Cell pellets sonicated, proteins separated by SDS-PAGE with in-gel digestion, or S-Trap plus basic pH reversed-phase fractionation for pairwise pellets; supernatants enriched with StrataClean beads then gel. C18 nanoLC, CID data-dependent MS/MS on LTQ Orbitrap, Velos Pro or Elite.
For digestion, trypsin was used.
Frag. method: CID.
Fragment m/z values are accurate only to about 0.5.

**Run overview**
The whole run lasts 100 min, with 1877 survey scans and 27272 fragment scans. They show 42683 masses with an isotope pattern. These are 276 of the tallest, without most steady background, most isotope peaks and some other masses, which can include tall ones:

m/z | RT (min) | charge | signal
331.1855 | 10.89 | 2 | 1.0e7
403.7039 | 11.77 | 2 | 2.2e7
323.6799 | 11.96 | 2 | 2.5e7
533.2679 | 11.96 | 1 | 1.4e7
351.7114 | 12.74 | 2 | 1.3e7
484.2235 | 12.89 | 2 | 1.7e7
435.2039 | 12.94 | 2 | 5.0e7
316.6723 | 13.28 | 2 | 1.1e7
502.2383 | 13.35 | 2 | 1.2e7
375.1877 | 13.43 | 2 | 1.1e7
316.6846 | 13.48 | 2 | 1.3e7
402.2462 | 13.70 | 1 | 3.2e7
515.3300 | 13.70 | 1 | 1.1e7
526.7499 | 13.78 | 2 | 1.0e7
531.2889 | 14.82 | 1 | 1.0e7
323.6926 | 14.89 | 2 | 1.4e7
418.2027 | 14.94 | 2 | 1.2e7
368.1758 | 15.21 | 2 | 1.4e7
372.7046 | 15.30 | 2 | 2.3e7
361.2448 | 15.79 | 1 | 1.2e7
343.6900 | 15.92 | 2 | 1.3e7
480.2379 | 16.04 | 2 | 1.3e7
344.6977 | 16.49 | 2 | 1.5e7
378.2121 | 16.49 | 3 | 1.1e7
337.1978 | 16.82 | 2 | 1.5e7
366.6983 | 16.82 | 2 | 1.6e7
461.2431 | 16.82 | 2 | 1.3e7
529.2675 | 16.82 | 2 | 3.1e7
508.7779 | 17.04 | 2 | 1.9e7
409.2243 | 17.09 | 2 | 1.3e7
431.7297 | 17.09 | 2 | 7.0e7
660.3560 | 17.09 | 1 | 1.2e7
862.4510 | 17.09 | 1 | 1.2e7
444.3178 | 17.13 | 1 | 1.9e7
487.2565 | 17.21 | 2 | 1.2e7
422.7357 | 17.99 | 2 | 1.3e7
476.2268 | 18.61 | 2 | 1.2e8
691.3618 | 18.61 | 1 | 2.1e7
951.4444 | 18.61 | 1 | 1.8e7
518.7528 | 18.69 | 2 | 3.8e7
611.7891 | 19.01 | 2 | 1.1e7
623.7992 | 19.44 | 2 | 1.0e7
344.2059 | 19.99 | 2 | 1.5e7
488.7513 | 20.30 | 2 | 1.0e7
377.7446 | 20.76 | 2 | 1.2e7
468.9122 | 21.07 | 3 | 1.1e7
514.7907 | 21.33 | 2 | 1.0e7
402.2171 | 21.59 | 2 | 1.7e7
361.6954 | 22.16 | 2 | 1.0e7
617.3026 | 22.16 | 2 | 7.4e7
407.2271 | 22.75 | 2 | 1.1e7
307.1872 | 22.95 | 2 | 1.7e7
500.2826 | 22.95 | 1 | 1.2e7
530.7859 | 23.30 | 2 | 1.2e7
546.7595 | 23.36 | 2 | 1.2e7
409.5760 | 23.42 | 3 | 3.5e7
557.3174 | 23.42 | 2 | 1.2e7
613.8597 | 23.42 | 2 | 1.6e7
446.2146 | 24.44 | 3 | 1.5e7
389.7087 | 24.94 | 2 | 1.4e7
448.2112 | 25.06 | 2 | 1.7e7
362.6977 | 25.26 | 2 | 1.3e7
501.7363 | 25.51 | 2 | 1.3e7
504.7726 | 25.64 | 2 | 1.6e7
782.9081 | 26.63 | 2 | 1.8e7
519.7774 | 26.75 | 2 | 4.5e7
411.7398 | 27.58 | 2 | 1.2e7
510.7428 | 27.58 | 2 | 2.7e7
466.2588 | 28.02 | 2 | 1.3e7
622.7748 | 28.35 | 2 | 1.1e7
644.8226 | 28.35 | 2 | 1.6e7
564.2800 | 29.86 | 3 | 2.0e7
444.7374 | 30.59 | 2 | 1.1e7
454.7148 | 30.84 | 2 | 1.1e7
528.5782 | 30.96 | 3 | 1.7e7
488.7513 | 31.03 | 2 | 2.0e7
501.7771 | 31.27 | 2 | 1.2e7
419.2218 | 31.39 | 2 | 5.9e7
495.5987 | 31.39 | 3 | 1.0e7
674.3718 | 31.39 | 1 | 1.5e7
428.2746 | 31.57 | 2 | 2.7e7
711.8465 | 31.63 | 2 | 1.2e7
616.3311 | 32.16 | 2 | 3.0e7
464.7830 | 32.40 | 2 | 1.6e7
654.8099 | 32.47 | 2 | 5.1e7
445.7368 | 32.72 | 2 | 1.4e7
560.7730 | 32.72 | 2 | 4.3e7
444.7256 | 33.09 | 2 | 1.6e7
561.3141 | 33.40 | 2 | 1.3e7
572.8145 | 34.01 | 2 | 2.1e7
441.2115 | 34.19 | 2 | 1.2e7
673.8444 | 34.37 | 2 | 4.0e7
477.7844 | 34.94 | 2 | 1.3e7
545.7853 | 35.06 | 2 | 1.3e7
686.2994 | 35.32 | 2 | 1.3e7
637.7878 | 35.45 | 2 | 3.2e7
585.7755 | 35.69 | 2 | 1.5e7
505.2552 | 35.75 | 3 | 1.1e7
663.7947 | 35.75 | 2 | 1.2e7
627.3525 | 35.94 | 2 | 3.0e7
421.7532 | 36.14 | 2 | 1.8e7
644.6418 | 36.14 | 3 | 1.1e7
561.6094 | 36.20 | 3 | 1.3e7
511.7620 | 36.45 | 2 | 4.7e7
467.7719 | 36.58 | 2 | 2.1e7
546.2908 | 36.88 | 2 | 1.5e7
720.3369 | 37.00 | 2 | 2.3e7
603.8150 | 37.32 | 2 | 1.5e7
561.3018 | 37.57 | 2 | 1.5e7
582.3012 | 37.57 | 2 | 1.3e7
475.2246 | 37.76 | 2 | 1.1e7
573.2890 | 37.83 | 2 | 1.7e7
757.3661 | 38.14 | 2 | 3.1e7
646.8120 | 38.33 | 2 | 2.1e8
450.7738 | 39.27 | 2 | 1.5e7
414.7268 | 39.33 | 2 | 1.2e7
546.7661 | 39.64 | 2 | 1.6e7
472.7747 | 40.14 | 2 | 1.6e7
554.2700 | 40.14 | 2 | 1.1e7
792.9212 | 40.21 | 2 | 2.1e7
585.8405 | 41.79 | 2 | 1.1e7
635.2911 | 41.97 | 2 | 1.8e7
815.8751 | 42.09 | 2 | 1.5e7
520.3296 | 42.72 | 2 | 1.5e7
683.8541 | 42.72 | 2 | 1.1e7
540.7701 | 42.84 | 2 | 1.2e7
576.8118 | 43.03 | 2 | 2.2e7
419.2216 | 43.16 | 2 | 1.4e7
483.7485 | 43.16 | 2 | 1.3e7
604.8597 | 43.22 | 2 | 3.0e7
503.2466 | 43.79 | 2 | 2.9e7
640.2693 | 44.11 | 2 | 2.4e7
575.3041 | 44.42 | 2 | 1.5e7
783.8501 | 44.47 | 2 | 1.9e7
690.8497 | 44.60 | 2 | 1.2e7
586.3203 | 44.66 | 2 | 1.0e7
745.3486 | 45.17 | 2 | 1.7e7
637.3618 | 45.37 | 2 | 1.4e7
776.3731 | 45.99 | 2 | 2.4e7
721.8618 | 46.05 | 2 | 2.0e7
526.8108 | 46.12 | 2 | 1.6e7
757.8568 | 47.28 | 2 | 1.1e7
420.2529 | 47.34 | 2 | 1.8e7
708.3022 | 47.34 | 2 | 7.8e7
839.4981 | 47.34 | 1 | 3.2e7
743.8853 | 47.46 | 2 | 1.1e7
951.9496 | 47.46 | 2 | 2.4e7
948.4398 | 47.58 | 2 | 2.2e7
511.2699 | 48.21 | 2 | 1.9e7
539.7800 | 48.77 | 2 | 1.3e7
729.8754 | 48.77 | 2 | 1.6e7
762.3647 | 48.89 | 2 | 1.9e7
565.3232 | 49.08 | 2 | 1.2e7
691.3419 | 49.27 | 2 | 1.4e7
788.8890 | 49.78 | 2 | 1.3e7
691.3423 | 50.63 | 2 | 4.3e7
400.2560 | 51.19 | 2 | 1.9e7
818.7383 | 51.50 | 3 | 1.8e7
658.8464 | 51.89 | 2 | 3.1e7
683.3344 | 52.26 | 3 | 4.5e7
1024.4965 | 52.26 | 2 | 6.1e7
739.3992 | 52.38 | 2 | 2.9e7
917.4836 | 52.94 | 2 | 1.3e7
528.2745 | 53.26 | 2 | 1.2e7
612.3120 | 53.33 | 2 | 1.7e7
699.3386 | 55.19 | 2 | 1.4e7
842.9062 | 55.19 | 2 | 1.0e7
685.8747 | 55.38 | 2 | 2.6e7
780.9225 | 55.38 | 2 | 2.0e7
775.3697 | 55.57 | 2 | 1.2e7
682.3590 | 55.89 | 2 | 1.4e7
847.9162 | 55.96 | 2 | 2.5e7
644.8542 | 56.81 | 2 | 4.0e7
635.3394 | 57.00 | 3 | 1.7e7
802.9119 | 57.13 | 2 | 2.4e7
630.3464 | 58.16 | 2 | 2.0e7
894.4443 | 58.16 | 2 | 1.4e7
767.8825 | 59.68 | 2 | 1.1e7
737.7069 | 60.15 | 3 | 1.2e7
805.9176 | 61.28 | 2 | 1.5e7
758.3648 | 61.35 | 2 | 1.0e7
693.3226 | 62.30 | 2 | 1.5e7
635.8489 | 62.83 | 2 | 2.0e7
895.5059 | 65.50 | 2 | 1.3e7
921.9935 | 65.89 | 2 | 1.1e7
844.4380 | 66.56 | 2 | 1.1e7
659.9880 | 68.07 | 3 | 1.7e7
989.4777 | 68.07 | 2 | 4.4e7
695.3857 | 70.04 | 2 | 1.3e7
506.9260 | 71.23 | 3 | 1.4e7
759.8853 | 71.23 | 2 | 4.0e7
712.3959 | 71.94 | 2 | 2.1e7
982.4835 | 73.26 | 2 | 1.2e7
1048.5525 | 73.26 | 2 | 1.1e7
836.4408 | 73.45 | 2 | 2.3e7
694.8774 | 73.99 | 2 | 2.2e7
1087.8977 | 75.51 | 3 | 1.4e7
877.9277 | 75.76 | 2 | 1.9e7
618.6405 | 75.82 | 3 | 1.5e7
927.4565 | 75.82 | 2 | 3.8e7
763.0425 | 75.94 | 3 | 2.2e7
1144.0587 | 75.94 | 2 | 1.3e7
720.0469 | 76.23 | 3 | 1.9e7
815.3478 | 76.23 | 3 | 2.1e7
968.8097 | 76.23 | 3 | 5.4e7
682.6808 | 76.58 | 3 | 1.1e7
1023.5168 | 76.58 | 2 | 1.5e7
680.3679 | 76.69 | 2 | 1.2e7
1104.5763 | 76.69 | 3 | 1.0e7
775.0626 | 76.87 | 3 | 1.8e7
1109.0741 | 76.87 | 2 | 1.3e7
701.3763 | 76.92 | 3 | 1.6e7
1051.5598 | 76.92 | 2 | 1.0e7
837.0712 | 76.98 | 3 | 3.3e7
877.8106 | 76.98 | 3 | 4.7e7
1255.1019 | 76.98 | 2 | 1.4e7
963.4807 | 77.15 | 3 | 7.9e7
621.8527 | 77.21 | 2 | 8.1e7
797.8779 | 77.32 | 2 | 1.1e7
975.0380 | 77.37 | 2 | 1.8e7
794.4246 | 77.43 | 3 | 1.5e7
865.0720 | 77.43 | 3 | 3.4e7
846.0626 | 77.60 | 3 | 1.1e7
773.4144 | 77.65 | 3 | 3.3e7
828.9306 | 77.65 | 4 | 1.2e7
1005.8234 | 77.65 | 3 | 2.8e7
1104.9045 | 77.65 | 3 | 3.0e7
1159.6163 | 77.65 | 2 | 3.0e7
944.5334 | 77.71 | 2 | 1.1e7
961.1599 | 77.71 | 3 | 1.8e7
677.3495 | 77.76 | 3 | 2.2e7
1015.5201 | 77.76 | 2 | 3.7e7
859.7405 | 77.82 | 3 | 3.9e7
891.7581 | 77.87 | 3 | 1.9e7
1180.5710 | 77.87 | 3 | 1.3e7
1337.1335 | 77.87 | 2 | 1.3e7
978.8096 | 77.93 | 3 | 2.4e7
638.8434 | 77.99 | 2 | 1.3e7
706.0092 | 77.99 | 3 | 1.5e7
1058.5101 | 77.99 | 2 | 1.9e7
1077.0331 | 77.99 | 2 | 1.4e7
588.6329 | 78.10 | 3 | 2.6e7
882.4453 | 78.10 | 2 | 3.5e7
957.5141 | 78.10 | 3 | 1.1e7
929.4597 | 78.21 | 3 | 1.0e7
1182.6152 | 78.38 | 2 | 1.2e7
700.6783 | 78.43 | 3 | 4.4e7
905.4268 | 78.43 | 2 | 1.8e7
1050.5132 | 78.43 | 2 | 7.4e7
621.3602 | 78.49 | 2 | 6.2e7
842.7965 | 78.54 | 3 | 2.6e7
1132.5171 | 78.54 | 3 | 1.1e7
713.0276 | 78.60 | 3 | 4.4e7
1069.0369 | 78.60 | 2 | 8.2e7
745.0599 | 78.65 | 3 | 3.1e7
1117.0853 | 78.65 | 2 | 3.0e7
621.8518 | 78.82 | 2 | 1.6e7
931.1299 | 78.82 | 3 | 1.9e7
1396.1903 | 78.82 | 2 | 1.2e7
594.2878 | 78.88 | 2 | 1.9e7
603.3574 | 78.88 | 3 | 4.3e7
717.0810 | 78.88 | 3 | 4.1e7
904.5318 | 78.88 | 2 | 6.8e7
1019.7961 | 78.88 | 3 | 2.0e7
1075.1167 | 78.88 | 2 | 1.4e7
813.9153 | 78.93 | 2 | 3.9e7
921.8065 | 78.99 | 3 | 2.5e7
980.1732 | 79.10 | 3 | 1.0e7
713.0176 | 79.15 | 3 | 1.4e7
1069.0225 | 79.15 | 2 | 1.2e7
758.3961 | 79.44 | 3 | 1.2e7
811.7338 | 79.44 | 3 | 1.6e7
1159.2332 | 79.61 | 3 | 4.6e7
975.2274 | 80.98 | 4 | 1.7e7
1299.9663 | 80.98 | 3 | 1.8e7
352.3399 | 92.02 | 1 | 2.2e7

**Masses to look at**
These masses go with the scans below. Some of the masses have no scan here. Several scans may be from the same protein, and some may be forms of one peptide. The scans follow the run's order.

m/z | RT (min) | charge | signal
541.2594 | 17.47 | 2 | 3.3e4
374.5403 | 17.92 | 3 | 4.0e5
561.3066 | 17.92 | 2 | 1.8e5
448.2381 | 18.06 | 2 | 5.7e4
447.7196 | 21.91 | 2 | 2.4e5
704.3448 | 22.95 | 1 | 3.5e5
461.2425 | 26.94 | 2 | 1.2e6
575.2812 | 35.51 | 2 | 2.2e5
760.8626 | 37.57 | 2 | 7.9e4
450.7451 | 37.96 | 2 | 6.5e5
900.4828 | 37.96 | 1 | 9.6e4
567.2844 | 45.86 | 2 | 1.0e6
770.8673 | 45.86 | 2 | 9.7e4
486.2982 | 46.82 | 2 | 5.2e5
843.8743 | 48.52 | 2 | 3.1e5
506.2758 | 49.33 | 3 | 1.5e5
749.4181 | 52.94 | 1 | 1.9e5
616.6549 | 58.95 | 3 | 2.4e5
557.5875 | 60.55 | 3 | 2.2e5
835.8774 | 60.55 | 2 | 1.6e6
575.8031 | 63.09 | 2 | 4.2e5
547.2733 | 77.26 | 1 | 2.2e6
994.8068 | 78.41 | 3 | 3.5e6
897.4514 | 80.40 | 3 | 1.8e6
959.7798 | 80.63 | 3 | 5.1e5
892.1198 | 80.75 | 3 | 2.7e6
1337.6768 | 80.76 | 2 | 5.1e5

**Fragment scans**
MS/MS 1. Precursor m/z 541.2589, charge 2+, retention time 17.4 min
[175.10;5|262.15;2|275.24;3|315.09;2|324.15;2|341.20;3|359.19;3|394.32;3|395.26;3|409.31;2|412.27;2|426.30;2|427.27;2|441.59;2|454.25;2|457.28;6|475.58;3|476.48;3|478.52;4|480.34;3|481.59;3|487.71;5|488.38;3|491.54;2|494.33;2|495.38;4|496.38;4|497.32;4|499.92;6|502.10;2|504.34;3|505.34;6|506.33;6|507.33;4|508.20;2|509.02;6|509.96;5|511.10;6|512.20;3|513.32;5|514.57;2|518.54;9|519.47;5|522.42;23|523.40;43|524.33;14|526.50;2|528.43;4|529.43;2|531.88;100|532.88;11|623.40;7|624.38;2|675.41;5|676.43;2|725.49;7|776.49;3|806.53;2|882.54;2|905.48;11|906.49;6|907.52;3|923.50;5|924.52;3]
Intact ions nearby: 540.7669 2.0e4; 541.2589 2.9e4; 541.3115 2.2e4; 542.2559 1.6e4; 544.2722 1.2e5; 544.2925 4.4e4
Labelled peaks: -
Call: no peptide assigned

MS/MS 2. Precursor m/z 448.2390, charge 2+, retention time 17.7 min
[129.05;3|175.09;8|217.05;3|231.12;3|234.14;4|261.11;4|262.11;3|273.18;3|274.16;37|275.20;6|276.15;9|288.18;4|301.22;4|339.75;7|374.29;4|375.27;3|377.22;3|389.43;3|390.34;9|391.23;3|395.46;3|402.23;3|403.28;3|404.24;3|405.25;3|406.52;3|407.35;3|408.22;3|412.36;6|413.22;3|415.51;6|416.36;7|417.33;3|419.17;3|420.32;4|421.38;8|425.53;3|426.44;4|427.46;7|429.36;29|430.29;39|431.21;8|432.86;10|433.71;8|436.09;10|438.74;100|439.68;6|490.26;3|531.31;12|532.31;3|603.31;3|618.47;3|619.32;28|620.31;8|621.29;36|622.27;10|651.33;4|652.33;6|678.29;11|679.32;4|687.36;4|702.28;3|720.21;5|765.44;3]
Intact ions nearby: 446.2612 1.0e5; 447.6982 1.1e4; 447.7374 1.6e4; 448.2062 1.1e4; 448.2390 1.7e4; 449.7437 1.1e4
Labelled peaks: -
Call: no peptide assigned

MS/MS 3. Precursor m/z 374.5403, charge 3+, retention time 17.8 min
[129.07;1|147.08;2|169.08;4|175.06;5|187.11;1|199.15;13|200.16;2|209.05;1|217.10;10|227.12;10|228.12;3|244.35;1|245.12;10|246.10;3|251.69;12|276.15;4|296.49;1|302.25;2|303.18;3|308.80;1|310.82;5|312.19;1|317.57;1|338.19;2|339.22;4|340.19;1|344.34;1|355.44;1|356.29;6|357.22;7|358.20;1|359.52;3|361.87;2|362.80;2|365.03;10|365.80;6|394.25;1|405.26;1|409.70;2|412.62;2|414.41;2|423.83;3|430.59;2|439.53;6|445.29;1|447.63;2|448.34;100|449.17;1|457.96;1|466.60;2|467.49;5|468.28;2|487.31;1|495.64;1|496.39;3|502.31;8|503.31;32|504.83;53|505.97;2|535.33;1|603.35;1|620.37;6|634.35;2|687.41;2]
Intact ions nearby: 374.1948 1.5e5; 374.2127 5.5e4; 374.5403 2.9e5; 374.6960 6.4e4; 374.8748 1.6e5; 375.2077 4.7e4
Labelled peaks: 175.06 y1, 276.15 y2, 502.31 y4, 251.69 y4^2+, 448.34 y8^2+, 504.83 y9^2+, 227.12 b2, 620.37 b6, 310.82 b6^2+, 423.83 b8^2+, 199.15 a2, 245.12 b5-H2O^2+ or b5-NH3^2+
Call: ILAHANPETR
Probability: 99%
Protein: Magnesium transporter MgtE (SAMN02745229_00395, A0A1M5STJ5, Butyrivibrio fibrisolvens)

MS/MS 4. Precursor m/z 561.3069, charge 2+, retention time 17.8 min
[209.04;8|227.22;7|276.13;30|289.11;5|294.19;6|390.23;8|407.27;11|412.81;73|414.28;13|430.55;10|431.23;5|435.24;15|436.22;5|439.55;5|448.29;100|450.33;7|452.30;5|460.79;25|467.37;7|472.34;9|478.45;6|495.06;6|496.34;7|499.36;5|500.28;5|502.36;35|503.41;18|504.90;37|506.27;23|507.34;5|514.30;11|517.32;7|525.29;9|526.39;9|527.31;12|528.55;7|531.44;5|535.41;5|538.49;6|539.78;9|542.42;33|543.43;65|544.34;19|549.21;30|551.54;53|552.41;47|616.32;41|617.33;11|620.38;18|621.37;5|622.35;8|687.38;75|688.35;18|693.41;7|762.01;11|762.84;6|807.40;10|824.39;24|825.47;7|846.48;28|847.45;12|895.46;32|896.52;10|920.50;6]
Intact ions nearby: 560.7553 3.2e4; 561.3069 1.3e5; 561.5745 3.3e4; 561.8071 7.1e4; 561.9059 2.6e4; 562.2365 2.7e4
Same neutral mass as scan 3, in a different charge state and at about the same time. The peaks in common include scan 3's b2, b6, y2, y4, y8^2+ and y9^2+.
Labelled peaks: 276.13 y2, 502.36 y4, 616.32 y5, 687.38 y6, 824.39 y7, 412.81 y7^2+, 895.46 y8, 448.29 y8^2+, 504.90 y9^2+, 227.22 b2, 435.24 b4, 506.27 b5, 620.38 b6, 846.48 b8, 807.40 y7-NH3, 407.27 a4, 436.22 b4 iso1, 507.34 b5 iso1, 617.33 y5 iso1, 621.37 b6 iso1, 688.35 y6 iso1, 825.47 y7 iso1, 847.45 b8 iso1, 896.52 y8 iso1
Call: ILAHANPETR
Probability: 99%
Protein: Magnesium transporter MgtE (SAMN02745229_00395, A0A1M5STJ5, Butyrivibrio fibrisolvens)

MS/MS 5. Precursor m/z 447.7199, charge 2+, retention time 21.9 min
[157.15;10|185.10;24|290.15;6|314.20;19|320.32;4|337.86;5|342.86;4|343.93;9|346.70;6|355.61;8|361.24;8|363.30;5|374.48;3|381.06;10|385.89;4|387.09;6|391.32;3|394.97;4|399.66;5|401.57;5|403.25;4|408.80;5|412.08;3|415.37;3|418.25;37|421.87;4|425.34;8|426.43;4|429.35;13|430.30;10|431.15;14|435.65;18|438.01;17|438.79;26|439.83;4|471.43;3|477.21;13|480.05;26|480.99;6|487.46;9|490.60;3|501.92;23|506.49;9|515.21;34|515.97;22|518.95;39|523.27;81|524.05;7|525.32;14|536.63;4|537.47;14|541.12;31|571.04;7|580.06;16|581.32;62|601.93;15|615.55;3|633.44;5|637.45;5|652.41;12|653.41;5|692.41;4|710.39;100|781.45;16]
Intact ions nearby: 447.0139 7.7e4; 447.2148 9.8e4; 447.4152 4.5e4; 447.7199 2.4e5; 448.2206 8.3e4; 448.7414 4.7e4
Labelled peaks: 290.15 y2, 361.24 y3, 418.25 y4, 581.32 y5, 710.39 y6, 355.61 y6^2+, 781.45 y7, 391.32 y7^2+, 185.10 b2, 314.20 b3, 477.21 b4, 157.15 a2 or y1-H2O, 438.79 precursor-H2O^2+
Call: LAEYGADR
Probability: 99%
Protein: Electron transfer flavoprotein alpha subunit (SAMN02745229_03518, A0A1M6DFY9, Butyrivibrio fibrisolvens)

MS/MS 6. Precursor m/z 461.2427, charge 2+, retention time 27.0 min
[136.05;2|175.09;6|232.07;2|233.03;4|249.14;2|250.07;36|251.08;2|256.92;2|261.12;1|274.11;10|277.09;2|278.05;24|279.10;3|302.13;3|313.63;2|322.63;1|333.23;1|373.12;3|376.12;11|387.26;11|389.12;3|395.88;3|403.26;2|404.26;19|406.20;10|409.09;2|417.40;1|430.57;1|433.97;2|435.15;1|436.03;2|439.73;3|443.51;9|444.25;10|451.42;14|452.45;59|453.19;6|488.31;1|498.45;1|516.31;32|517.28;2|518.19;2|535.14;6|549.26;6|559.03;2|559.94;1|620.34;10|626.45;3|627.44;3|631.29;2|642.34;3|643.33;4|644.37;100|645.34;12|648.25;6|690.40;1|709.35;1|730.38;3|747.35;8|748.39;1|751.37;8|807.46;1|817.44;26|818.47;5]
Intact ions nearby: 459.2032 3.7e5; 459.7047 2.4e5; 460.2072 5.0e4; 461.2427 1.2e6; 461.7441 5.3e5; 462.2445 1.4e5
Labelled peaks: 175.09 y1, 274.11 y2, 387.26 y3, 516.31 y4, 644.37 y5, 404.26 y6^2+, 278.05 b2, 406.20 b3, 535.14 b4, 648.25 b5, 747.35 b6, 626.45 y5-H2O, 389.12 b3-NH3, 631.29 b5-NH3, 730.38 b6-NH3, 250.07 a2, 452.45 precursor-H2O^2+, 645.34 y5 iso1, 748.39 b6 iso1
Call: NYQEIVR
Probability: 99%
Protein: Magnesium transporter MgtE (SAMN02745229_00395, A0A1M5STJ5, Butyrivibrio fibrisolvens)

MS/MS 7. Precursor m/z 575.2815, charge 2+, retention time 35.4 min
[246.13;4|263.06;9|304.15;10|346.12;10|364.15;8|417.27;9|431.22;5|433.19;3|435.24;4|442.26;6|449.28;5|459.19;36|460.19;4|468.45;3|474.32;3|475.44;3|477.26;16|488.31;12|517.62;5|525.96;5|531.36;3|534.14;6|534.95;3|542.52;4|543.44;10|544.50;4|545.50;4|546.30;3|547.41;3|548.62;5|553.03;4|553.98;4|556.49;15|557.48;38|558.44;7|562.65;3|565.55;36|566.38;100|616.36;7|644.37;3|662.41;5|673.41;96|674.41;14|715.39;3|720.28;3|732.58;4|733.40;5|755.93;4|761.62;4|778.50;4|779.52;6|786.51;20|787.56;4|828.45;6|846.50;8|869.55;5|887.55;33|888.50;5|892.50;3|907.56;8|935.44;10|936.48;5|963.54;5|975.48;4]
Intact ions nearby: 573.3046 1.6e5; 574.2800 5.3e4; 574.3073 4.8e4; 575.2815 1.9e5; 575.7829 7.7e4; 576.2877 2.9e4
Labelled peaks: 304.15 y2, 417.27 y3, 488.31 y4, 616.36 y5, 673.41 y6, 786.51 y7, 887.55 y8, 263.06 b2, 364.15 b3, 477.26 b4, 662.41 b6, 733.40 b7, 846.50 b8, 975.48 b9, 869.55 y8-H2O, 346.12 b3-H2O, 459.19 b4-H2O, 644.37 b6-H2O, 715.39 b7-H2O, 828.45 b8-H2O, 449.28 a4, 566.38 precursor-H2O^2+, 460.19 b4-H2O iso1, 674.41 y6 iso1, 787.56 y7 iso1, 888.50 y8 iso1
Call: DM[Oxidation]TIGQAIER
Probability: 99%
Protein: Magnesium transporter MgtE (SAMN02745229_00395, A0A1M5STJ5, Butyrivibrio fibrisolvens)

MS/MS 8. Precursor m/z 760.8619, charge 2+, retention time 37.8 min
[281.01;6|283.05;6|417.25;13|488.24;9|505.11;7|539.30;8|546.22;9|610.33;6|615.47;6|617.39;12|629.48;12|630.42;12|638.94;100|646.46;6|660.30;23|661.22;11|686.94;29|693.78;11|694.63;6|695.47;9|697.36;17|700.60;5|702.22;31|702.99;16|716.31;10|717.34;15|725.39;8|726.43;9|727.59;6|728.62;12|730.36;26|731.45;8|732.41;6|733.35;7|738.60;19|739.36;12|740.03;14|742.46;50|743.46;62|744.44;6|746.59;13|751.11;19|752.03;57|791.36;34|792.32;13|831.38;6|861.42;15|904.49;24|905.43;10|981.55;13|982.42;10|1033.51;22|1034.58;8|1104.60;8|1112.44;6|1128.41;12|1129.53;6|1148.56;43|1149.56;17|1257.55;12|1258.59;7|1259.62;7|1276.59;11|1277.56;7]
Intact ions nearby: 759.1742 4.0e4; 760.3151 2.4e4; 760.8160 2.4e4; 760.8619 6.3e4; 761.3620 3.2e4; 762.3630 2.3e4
Labelled peaks: -
Call: no reliable match

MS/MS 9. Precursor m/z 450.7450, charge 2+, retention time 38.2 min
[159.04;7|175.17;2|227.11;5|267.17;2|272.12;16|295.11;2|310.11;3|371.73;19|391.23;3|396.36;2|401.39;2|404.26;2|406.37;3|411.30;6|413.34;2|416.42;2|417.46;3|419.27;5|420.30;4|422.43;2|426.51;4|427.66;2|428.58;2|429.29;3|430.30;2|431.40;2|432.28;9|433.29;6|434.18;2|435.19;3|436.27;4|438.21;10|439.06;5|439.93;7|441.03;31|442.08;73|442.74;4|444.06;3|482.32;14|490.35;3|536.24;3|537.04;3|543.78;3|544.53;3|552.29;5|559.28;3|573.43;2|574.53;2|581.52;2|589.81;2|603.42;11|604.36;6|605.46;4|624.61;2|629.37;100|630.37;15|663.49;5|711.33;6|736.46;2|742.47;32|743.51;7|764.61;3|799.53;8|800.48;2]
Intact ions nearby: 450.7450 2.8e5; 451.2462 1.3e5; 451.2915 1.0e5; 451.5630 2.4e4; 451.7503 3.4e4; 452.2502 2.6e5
Labelled peaks: 411.30 y3, 482.32 y4, 629.37 y5, 742.47 y6, 371.73 y6^2+, 799.53 y7, 159.04 b2, 272.12 b3, 419.27 b4, 490.35 b5, 573.43 b6-H2O, 736.46 b7-H2O, 442.08 precursor-H2O^2+, 630.37 y5 iso1, 743.51 y6 iso1, 800.48 y7 iso1
Call: TGIFATYK
Probability: 99%
Protein: Magnesium transporter MgtE (SAMN02745229_00395, A0A1M5STJ5, Butyrivibrio fibrisolvens)

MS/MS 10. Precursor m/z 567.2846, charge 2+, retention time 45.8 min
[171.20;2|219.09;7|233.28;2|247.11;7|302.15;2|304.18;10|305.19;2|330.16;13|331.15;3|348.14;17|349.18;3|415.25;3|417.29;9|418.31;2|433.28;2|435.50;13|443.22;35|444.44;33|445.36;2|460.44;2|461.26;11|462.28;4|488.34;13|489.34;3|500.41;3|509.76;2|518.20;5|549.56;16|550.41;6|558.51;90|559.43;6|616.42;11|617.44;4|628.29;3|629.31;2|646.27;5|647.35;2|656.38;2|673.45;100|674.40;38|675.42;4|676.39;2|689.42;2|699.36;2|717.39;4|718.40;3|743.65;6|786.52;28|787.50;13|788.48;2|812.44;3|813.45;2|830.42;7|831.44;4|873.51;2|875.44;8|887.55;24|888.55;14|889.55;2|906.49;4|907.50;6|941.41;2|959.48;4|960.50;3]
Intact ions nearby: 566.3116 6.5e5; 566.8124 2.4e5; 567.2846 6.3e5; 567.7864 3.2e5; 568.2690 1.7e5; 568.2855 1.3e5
Compared with scan 7, this peptide measures about 15.99 Da lighter. Shared peaks include that scan's y2, y3, y4, y5, y6, y7 and y8. Moved by the same mass: that scan's b2 to 247.11, b3 to 348.14, b4 to 461.26, b6 to 646.27, b7 to 717.39.
Labelled peaks: 304.18 y2, 417.29 y3, 488.34 y4, 616.42 y5, 673.45 y6, 786.52 y7, 887.55 y8, 247.11 b2, 348.14 b3, 461.26 b4, 518.20 b5, 646.27 b6, 717.39 b7, 830.42 b8, 959.48 b9, 656.38 y6-NH3, 435.50 y8-H2O^2+, 330.16 b3-H2O, 443.22 b4-H2O, 500.41 b5-H2O, 628.29 b6-H2O, 699.36 b7-H2O, 812.44 b8-H2O, 219.09 a2, 433.28 a4, 689.42 a7, 558.51 precursor-H2O^2+, 418.31 y3 iso1, 462.28 b4 iso1, 489.34 y4 iso1, 617.44 y5 iso1, 647.35 b6 iso1, 674.40 y6 iso1, 787.50 y7 iso1, 831.44 b8 iso1, 888.55 y8 iso1, 960.50 b9 iso1
Call: DMTIGQAIER
Probability: 99%
Protein: Magnesium transporter MgtE (SAMN02745229_00395, A0A1M5STJ5, Butyrivibrio fibrisolvens)

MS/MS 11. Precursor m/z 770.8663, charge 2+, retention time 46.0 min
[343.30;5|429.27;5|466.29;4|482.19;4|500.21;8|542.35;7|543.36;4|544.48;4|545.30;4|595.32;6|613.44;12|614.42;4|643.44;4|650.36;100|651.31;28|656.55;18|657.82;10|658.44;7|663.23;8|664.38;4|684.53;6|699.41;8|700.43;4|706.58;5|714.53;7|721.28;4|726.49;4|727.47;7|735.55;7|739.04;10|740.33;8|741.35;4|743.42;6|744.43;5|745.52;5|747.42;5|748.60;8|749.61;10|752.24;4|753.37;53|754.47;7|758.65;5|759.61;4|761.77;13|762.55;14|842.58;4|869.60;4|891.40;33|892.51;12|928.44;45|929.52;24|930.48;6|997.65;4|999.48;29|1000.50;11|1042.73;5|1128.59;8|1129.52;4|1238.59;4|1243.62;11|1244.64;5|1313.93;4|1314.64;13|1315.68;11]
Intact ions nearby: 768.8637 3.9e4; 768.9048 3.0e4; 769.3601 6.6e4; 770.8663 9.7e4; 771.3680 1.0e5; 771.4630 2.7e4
Labelled peaks: 466.29 y4, 650.36 y6, 928.44 y8, 999.48 y9, 1128.59 y10, 1243.62 y11, 1314.64 y12, 657.82 y12^2+, 714.53 y13^2+, 542.35 b5, 613.44 b6, 891.40 b8, 1238.59 b11, 747.42 y7-H2O, 595.32 b6-H2O, 761.77 precursor-H2O^2+, 614.42 b6 iso1, 651.31 y6 iso1, 892.51 b8 iso1, 929.52 y8 iso1, 1000.50 y9 iso1, 1129.52 y10 iso1, 1244.64 y11 iso1, 1315.68 y12 iso1
Call: LIADEAYDPSYGAR
Probability: 99%
Protein: Chaperone protein ClpB (clpB, A0A1M6FKD8, Butyrivibrio fibrisolvens)

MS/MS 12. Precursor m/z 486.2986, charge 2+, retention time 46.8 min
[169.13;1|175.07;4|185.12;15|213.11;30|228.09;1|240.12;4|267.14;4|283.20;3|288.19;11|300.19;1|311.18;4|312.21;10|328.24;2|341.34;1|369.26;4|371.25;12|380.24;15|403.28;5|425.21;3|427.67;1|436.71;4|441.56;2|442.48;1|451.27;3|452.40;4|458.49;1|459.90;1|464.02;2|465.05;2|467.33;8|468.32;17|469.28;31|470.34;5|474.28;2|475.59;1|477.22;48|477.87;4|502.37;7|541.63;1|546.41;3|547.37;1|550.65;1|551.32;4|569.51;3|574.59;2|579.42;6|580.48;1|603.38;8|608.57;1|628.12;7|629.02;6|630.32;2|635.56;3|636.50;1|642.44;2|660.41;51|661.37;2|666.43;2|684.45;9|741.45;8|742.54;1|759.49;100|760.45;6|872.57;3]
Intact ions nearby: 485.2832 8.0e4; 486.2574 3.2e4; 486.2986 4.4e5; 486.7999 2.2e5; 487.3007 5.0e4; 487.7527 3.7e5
Labelled peaks: 175.07 y1, 288.19 y2, 403.28 y3, 502.37 y4, 603.38 y5, 660.41 y6, 759.49 y7, 380.24 y7^2+, 872.57 y8, 213.11 b2, 312.21 b3, 369.26 b4, 470.34 b5, 569.51 b6, 684.45 b7, 642.44 y6-H2O, 741.45 y7-H2O, 371.25 y7-H2O^2+, 452.40 b5-H2O, 551.32 b6-H2O, 666.43 b7-H2O, 185.12 a2, 477.22 precursor-H2O^2+, 661.37 y6 iso1, 760.45 y7 iso1
Call: VLVGTVDLR
Probability: 99%
Protein: Magnesium transporter MgtE (SAMN02745229_00395, A0A1M5STJ5, Butyrivibrio fibrisolvens)

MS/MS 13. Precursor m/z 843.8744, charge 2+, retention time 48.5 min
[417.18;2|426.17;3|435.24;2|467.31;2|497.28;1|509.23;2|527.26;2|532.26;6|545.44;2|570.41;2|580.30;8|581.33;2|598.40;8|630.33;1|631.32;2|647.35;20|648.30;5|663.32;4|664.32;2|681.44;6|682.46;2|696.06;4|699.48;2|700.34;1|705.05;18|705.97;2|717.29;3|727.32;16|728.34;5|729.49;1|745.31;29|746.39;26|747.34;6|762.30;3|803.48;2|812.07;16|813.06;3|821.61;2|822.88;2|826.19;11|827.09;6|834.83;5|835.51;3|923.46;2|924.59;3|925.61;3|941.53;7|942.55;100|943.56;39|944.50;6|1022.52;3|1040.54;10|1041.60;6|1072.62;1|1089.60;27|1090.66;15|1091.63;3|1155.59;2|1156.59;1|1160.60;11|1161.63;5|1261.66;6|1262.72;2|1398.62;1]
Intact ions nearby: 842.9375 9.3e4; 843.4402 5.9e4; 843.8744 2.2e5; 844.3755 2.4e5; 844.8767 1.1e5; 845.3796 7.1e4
Labelled peaks: 532.26 y4, 647.35 y5, 746.39 y6, 942.55 y8, 1089.60 y9, 1160.60 y10, 1261.66 y11, 705.05 y12^2+, 426.17 b3, 527.26 b4, 598.40 b5, 745.31 b6, 941.53 b8, 1040.54 b9, 1155.59 b10, 1398.62 b12, 924.59 y8-H2O, 509.23 b4-H2O, 580.30 b5-H2O, 727.32 b6-H2O, 923.46 b8-H2O, 1022.52 b9-H2O, 717.29 a6, 581.33 b5-H2O iso1, 648.30 y5 iso1, 747.34 y6 iso1, 943.56 y8 iso1, 1041.60 b9 iso1, 1090.66 y9 iso1, 1156.59 b10 iso1, 1161.63 y10 iso1, 1262.72 y11 iso1
Call: YDFTAM[Oxidation]PVVDNENR
Probability: 99%
Protein: Magnesium transporter MgtE (SAMN02745229_00395, A0A1M5STJ5, Butyrivibrio fibrisolvens)

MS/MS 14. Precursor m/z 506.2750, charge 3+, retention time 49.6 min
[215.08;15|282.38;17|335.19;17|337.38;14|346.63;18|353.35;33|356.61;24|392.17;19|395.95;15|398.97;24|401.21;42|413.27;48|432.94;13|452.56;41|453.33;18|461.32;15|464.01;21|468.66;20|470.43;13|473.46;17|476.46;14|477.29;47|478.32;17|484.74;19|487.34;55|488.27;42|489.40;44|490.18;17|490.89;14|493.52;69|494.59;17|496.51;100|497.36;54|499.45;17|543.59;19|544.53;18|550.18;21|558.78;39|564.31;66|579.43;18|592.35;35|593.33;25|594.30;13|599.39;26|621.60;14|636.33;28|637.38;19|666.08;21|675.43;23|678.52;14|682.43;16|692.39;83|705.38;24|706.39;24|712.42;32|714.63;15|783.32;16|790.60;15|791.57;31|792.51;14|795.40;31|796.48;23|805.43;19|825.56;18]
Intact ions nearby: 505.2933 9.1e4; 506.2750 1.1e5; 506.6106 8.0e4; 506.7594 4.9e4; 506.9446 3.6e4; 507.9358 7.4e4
Labelled peaks: 401.21 y3, 564.31 y4, 692.39 y5, 805.43 y6, 599.39 b5, 712.42 b6, 825.56 b7, 413.27 b7^2+, 477.29 b8^2+, 558.78 b9^2+
Call: KDINQLLQYPER
Probability: 99%
Protein: Magnesium transporter MgtE (SAMN02745229_00395, A0A1M5STJ5, Butyrivibrio fibrisolvens)

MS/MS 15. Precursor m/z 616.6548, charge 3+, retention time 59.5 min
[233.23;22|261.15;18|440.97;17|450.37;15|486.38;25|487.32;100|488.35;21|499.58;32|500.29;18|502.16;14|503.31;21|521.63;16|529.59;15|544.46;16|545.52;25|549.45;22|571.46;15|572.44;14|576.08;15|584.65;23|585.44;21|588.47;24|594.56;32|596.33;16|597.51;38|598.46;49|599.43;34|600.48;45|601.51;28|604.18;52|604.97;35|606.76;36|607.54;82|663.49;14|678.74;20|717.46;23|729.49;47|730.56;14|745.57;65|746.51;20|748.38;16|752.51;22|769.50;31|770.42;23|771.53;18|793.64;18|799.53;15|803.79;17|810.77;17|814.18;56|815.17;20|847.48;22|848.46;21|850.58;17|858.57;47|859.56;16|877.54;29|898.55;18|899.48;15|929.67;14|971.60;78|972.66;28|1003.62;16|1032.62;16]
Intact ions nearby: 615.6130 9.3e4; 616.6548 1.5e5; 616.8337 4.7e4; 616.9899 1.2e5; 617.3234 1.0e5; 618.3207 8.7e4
Labelled peaks: -
Call: unassigned

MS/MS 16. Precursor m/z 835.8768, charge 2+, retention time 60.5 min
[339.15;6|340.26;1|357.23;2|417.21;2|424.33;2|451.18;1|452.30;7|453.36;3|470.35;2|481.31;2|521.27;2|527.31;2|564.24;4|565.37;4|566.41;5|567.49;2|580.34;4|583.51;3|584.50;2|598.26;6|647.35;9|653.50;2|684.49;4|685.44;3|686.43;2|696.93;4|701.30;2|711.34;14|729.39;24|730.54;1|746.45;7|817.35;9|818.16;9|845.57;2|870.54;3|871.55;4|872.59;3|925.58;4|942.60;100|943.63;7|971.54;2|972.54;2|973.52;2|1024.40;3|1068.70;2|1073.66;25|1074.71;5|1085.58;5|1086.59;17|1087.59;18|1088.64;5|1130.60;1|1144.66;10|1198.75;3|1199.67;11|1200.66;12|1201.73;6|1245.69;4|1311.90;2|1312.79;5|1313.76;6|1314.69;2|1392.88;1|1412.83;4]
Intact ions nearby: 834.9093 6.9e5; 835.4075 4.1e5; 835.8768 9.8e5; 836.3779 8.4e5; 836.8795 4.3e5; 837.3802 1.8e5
Compared with scan 13, this peptide measures about 16.00 Da lighter. Recurring here: that scan's b4, b5, y5, y6 and y8. Shifted by that mass, divided by the ion's charge: scan 13's b6 to 729.39, y9 to 1073.66, y10 to 1144.66, y11 to 1245.69, y12^2+ to 696.93.
Labelled peaks: 647.35 y5, 746.45 y6, 942.60 y8, 1073.66 y9, 1144.66 y10, 1245.69 y11, 696.93 y12^2+, 527.31 b4, 598.26 b5, 729.39 b6, 580.34 b5-H2O, 711.34 b6-H2O, 730.54 b6 iso1, 943.63 y8 iso1, 1074.71 y9 iso1
Call: YDFTAMPVVDNENR
Probability: 99%
Protein: Magnesium transporter MgtE (SAMN02745229_00395, A0A1M5STJ5, Butyrivibrio fibrisolvens)

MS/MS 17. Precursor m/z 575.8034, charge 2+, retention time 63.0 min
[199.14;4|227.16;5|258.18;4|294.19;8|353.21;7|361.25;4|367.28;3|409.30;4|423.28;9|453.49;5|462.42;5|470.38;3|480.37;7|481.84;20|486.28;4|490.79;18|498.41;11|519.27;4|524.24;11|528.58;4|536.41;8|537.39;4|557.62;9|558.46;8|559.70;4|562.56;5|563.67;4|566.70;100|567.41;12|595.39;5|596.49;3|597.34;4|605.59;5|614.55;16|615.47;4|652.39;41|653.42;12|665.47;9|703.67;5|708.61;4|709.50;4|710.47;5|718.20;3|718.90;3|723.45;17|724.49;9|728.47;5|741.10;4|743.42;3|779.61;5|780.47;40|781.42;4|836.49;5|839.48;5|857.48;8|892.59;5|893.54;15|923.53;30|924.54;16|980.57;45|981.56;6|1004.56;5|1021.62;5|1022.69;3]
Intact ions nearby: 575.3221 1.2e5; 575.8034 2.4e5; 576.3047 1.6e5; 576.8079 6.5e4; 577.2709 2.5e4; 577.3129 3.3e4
Labelled peaks: 294.19 y2, 423.28 y3, 536.41 y4, 665.47 y5, 780.47 y6, 893.54 y7, 980.57 y8, 490.79 y8^2+, 258.18 b3, 486.28 b5, 728.47 b7, 857.48 b8, 1004.56 b9, 519.27 y4-NH3, 481.84 y8-H2O^2+, 353.21 b4-H2O, 597.34 b6-H2O, 710.47 b7-H2O, 839.48 b8-H2O, 566.70 precursor-H2O^2+, 781.42 y6 iso1, 981.56 y8 iso1
Call: GLSLDEIEFK
Probability: 99%
Protein: Magnesium transporter MgtE (SAMN02745229_00395, A0A1M5STJ5, Butyrivibrio fibrisolvens)

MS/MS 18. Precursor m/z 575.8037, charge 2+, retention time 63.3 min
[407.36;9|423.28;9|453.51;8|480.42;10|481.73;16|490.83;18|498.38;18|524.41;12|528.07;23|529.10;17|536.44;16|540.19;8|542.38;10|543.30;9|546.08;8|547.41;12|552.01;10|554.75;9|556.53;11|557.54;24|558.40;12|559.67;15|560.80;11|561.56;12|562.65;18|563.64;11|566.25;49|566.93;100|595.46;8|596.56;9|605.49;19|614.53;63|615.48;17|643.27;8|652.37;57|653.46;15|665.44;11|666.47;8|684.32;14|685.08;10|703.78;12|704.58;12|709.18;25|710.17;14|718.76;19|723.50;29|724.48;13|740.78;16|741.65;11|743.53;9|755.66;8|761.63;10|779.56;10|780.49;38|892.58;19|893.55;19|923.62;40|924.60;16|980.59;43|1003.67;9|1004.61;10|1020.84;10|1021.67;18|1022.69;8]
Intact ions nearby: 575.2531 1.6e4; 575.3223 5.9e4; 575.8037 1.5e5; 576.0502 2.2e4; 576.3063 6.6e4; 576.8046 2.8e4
The same precursor as scan 17 and at about the same time. Recurring here: that scan's b9, y3, y4, y5, y6, y7, y8 and y8^2+.
Labelled peaks: 423.28 y3, 536.44 y4, 665.44 y5, 780.49 y6, 893.55 y7, 980.59 y8, 490.83 y8^2+, 547.41 y9^2+, 1004.61 b9, 566.93 precursor-H2O^2+
Call: GLSLDEIEFK
Probability: 99%
Protein: Magnesium transporter MgtE (SAMN02745229_00395, A0A1M5STJ5, Butyrivibrio fibrisolvens)

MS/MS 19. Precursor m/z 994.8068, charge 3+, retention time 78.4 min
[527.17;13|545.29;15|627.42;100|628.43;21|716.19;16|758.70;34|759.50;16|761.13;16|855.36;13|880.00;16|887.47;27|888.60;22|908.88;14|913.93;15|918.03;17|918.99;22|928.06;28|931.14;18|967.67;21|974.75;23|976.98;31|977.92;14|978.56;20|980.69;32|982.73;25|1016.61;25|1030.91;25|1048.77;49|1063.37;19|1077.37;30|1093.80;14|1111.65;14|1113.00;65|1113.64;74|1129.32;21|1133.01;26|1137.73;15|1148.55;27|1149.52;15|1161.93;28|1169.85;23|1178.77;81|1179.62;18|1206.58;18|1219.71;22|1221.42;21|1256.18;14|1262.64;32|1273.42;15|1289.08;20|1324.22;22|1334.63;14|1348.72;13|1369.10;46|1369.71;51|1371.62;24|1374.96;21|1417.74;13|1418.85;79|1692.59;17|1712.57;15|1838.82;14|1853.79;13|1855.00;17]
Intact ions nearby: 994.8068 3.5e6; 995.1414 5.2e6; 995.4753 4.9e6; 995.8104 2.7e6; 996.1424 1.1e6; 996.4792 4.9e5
Labelled peaks: 627.42 y6, 887.47 y8, 1016.61 y9, 918.03 y17^2+, 545.29 b5, 1148.55 b10, 1334.63 b12, 761.13 b14^2+, 1853.79 b17, 1048.77 b19^2+, 1178.77 b21^2+, 1262.64 b23^2+, 1369.10 b25^2+, 1418.85 b26^2+, 1111.65 y10-H2O, 1324.22 y24-H2O^2+, 855.36 b8-NH3, 1113.00 y20^2+ or b20^2+, 1169.85 b21-H2O^2+ or y21^2+, 1219.71 b11 or y22^2+, 628.43 y6 iso1, 1149.52 b10 iso1
Call: ETSNIVNNLYADDAADFLEEMPANVVK
Probability: 90%
Protein: Magnesium transporter MgtE (SAMN02745229_00395, A0A1M5STJ5, Butyrivibrio fibrisolvens)

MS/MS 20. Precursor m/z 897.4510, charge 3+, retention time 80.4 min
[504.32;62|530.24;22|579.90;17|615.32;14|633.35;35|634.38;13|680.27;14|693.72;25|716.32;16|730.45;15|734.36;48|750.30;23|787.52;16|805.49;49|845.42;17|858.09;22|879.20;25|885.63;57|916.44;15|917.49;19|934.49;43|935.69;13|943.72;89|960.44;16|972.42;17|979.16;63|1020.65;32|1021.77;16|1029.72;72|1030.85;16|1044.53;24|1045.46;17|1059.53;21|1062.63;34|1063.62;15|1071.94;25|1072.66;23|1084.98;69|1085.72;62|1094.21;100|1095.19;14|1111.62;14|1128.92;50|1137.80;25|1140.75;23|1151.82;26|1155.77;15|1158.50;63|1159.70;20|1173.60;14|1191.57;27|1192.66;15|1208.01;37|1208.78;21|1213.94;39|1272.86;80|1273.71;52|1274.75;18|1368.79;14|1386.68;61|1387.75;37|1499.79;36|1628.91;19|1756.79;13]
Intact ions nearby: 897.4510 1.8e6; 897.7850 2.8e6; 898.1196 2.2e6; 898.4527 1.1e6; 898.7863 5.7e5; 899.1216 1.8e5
Labelled peaks: 504.32 y4, 633.35 y5, 734.36 y6, 805.49 y7, 934.49 y8, 1062.63 y9, 1191.57 y10, 1137.80 y20^2+, 530.24 b5, 730.45 b7, 845.42 b8, 960.44 b9, 1059.53 b10, 1158.50 b11, 579.90 b11^2+, 1386.68 b13, 1499.79 b14, 750.30 b14^2+, 1628.91 b15, 1756.79 b16, 879.20 b16^2+, 943.72 b17^2+, 979.16 b18^2+, 1029.72 b19^2+, 1094.21 b20^2+, 1151.82 b21^2+, 1208.01 b22^2+, 1272.86 b23^2+, 615.32 y5-H2O, 716.32 y6-H2O, 916.44 y8-H2O, 917.49 y8-NH3, 1044.53 y9-H2O, 1173.60 y10-H2O, 1368.79 b13-H2O, 1020.65 b19-H2O^2+, 1084.98 b20-H2O^2+, 634.38 y5 iso1, 935.69 y8 iso1, 1063.62 y9 iso1, 1159.70 b11 iso1, 1192.66 y10 iso1, 1387.75 b13 iso1
Call: M[Oxidation]VGIITVDDVVDILEQEATEDIEK
Probability: 99%
Protein: Magnesium transporter MgtE (SAMN02745229_00395, A0A1M5STJ5, Butyrivibrio fibrisolvens)

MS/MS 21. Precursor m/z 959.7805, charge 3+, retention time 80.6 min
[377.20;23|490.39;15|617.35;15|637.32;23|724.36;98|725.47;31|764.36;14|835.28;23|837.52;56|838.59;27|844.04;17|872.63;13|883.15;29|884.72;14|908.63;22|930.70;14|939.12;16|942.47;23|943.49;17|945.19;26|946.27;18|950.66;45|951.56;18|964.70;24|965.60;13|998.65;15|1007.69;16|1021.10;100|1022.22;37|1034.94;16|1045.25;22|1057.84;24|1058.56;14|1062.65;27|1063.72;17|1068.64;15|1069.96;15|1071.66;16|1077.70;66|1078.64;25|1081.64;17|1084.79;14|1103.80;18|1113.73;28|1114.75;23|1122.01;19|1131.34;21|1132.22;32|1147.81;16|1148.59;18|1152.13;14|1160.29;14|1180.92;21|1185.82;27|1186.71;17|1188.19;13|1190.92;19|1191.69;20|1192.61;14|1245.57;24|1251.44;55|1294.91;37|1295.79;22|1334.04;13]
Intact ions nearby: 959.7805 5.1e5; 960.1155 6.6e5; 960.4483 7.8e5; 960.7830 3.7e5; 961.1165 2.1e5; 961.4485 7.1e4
Labelled peaks: 377.20 y3, 490.39 y4, 637.32 y5, 724.36 y6, 837.52 y7, 950.66 y8, 1113.73 y9, 844.04 y14^2+, 908.63 y15^2+, 1057.84 y18^2+, 1131.34 y19^2+, 1180.92 y20^2+, 1245.57 y21^2+, 617.35 b6, 764.36 b7, 1062.65 b10, 1191.69 b11, 883.15 b16^2+, 964.70 b17^2+, 1021.10 b18^2+, 1077.70 b19^2+, 1251.44 b22^2+, 1294.91 b23^2+, 1068.64 b19-H2O^2+, 1185.82 b21-H2O^2+, 725.47 y6 iso1, 838.59 y7 iso1, 951.56 y8 iso1, 1063.72 b10 iso1, 1114.75 y9 iso1, 1192.61 b11 iso1
Call: DMAAEVFANLESDDQQYIISFLSDR
Probability: 99%
Protein: Magnesium transporter MgtE (SAMN02745229_00395, A0A1M5STJ5, Butyrivibrio fibrisolvens)

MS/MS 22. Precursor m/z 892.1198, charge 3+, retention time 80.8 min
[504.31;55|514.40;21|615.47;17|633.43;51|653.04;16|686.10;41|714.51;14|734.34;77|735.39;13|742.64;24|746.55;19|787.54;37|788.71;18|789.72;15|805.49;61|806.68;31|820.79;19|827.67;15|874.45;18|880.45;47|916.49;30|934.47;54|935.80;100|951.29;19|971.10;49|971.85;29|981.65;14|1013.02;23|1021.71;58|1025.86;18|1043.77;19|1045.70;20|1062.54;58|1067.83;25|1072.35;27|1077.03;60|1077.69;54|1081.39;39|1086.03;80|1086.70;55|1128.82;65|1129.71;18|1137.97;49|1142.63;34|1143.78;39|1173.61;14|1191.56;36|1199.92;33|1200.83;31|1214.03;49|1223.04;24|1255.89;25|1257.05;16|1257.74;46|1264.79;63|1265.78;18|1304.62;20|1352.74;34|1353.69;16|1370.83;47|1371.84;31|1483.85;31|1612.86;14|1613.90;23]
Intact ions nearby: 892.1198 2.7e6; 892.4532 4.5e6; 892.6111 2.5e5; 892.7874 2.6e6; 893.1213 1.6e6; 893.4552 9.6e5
Relative to scan 20, this peptide measures about 15.99 Da lighter. Recurring here: that scan's y4, y5, y6, y7, y8, y9, y10 and y20^2+. Moved by the same mass: scan 20's b5 to 514.40, b7 to 714.51, b10 to 1043.77, b11 to 1142.63, b13 to 1370.83.
Labelled peaks: 504.31 y4, 633.43 y5, 734.34 y6, 805.49 y7, 934.47 y8, 1062.54 y9, 1191.56 y10, 1304.62 y11, 653.04 y11^2+, 1081.39 y19^2+, 1137.97 y20^2+, 1223.04 y22^2+, 514.40 b5, 615.47 b6, 714.51 b7, 1043.77 b10, 1142.63 b11, 1257.74 b12, 1370.83 b13, 686.10 b13^2+, 1483.85 b14, 742.64 b14^2+, 1612.86 b15, 935.80 b17^2+, 971.10 b18^2+, 1021.71 b19^2+, 1086.03 b20^2+, 1143.78 b21^2+, 1264.79 b23^2+, 1173.61 y10-H2O, 1077.03 b20-H2O^2+, 1255.89 b23-H2O^2+, 916.49 y8-H2O or a9, 735.39 y6 iso1, 806.68 y7 iso1, 1371.84 b13 iso1
Call: MVGIITVDDVVDILEQEATEDIEK
Probability: 99%
Protein: Magnesium transporter MgtE (SAMN02745229_00395, A0A1M5STJ5, Butyrivibrio fibrisolvens)

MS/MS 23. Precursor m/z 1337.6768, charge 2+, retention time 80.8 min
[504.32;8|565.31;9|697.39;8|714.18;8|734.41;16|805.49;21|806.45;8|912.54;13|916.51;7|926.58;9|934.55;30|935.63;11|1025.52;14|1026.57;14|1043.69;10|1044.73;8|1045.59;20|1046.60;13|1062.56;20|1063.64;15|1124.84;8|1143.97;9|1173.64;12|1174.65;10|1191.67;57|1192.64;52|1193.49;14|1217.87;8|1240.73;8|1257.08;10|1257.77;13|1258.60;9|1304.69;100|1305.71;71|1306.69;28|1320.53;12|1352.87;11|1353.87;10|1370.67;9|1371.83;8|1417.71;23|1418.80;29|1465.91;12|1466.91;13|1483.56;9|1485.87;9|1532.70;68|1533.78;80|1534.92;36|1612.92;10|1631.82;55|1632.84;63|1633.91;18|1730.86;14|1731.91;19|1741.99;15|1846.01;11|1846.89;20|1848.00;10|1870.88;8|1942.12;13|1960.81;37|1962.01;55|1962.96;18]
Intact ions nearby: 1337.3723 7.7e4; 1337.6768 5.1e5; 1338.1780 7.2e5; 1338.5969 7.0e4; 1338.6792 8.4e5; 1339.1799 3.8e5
Same neutral mass as scan 22, in a different charge state and at about the same time. Shared peaks include that scan's b15, y4, y6, y7, y8, y9, y10 and y11.
Labelled peaks: 504.32 y4, 734.41 y6, 805.49 y7, 934.55 y8, 1062.56 y9, 1191.67 y10, 1304.69 y11, 1417.71 y12, 1532.70 y13, 1631.82 y14, 1730.86 y15, 1846.01 y16, 1960.81 y17, 1043.69 b10, 1257.77 b12, 1370.67 b13, 1612.92 b15, 1045.59 y9-NH3, 1173.64 y10-H2O, 926.58 b9-H2O, 1025.52 b10-H2O, 1026.57 b10-NH3, 1124.84 b11-H2O, 1465.91 b14-H2O, 806.45 y7 iso1, 935.63 y8 iso1, 1046.60 y9-NH3 iso1, 1063.64 y9 iso1, 1174.65 y10-H2O iso1, 1192.64 y10 iso1, 1258.60 b12 iso1, 1305.71 y11 iso1, 1371.83 b13 iso1, 1533.78 y13 iso1, 1632.84 y14 iso1
Call: MVGIITVDDVVDILEQEATEDIEK
Probability: 99%
Protein: Magnesium transporter MgtE (SAMN02745229_00395, A0A1M5STJ5, Butyrivibrio fibrisolvens)

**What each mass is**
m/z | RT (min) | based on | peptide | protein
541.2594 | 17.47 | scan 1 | unlabelled | -
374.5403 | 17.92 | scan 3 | ILAHANPETR | Magnesium transporter MgtE (A0A1M5STJ5)
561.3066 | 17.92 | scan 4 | ILAHANPETR | Magnesium transporter MgtE (A0A1M5STJ5)
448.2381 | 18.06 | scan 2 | unlabelled | -
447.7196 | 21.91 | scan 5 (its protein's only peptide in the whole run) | LAEYGADR | Electron transfer flavoprotein alpha subunit (A0A1M6DFY9) (rests on one peptide)
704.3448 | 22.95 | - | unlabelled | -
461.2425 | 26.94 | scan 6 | NYQEIVR | Magnesium transporter MgtE (A0A1M5STJ5)
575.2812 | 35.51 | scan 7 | DM[Oxidation]TIGQAIER | Magnesium transporter MgtE (A0A1M5STJ5)
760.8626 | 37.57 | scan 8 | unlabelled | -
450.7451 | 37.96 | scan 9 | TGIFATYK | Magnesium transporter MgtE (A0A1M5STJ5)
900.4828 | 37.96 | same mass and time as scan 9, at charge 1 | TGIFATYK | Magnesium transporter MgtE (A0A1M5STJ5)
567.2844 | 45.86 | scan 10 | DMTIGQAIER | Magnesium transporter MgtE (A0A1M5STJ5)
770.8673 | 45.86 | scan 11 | LIADEAYDPSYGAR | clpB
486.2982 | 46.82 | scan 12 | VLVGTVDLR | Magnesium transporter MgtE (A0A1M5STJ5)
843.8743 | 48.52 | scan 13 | YDFTAM[Oxidation]PVVDNENR | Magnesium transporter MgtE (A0A1M5STJ5)
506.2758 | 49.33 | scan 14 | KDINQLLQYPER | Magnesium transporter MgtE (A0A1M5STJ5)
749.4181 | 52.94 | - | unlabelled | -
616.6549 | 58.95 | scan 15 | unlabelled | -
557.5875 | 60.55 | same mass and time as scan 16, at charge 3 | YDFTAMPVVDNENR | Magnesium transporter MgtE (A0A1M5STJ5)
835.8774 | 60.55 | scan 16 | YDFTAMPVVDNENR | Magnesium transporter MgtE (A0A1M5STJ5)
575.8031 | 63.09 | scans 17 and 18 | GLSLDEIEFK | Magnesium transporter MgtE (A0A1M5STJ5)
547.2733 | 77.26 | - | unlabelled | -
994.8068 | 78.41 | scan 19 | ETSNIVNNLYADDAADFLEEMPANVVK | Magnesium transporter MgtE (A0A1M5STJ5)
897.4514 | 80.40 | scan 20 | M[Oxidation]VGIITVDDVVDILEQEATEDIEK | Magnesium transporter MgtE (A0A1M5STJ5)
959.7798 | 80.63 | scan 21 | DMAAEVFANLESDDQQYIISFLSDR | Magnesium transporter MgtE (A0A1M5STJ5)
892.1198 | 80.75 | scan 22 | MVGIITVDDVVDILEQEATEDIEK | Magnesium transporter MgtE (A0A1M5STJ5)
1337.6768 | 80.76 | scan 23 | MVGIITVDDVVDILEQEATEDIEK | Magnesium transporter MgtE (A0A1M5STJ5)

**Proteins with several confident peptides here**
- Scans 3, 4, 6, 7, 9, 10, 12, 13, 14, 16, 17, 18, 19, 20, 21, 22 and 23: 11 peptides of Magnesium transporter MgtE (SAMN02745229_00395, A0A1M5STJ5, Butyrivibrio fibrisolvens). These scans cover residues 5-11, 56-107, 109-130, 146-155, 177-185, 223-260, 274-281 and 339-348 of its 450 residues.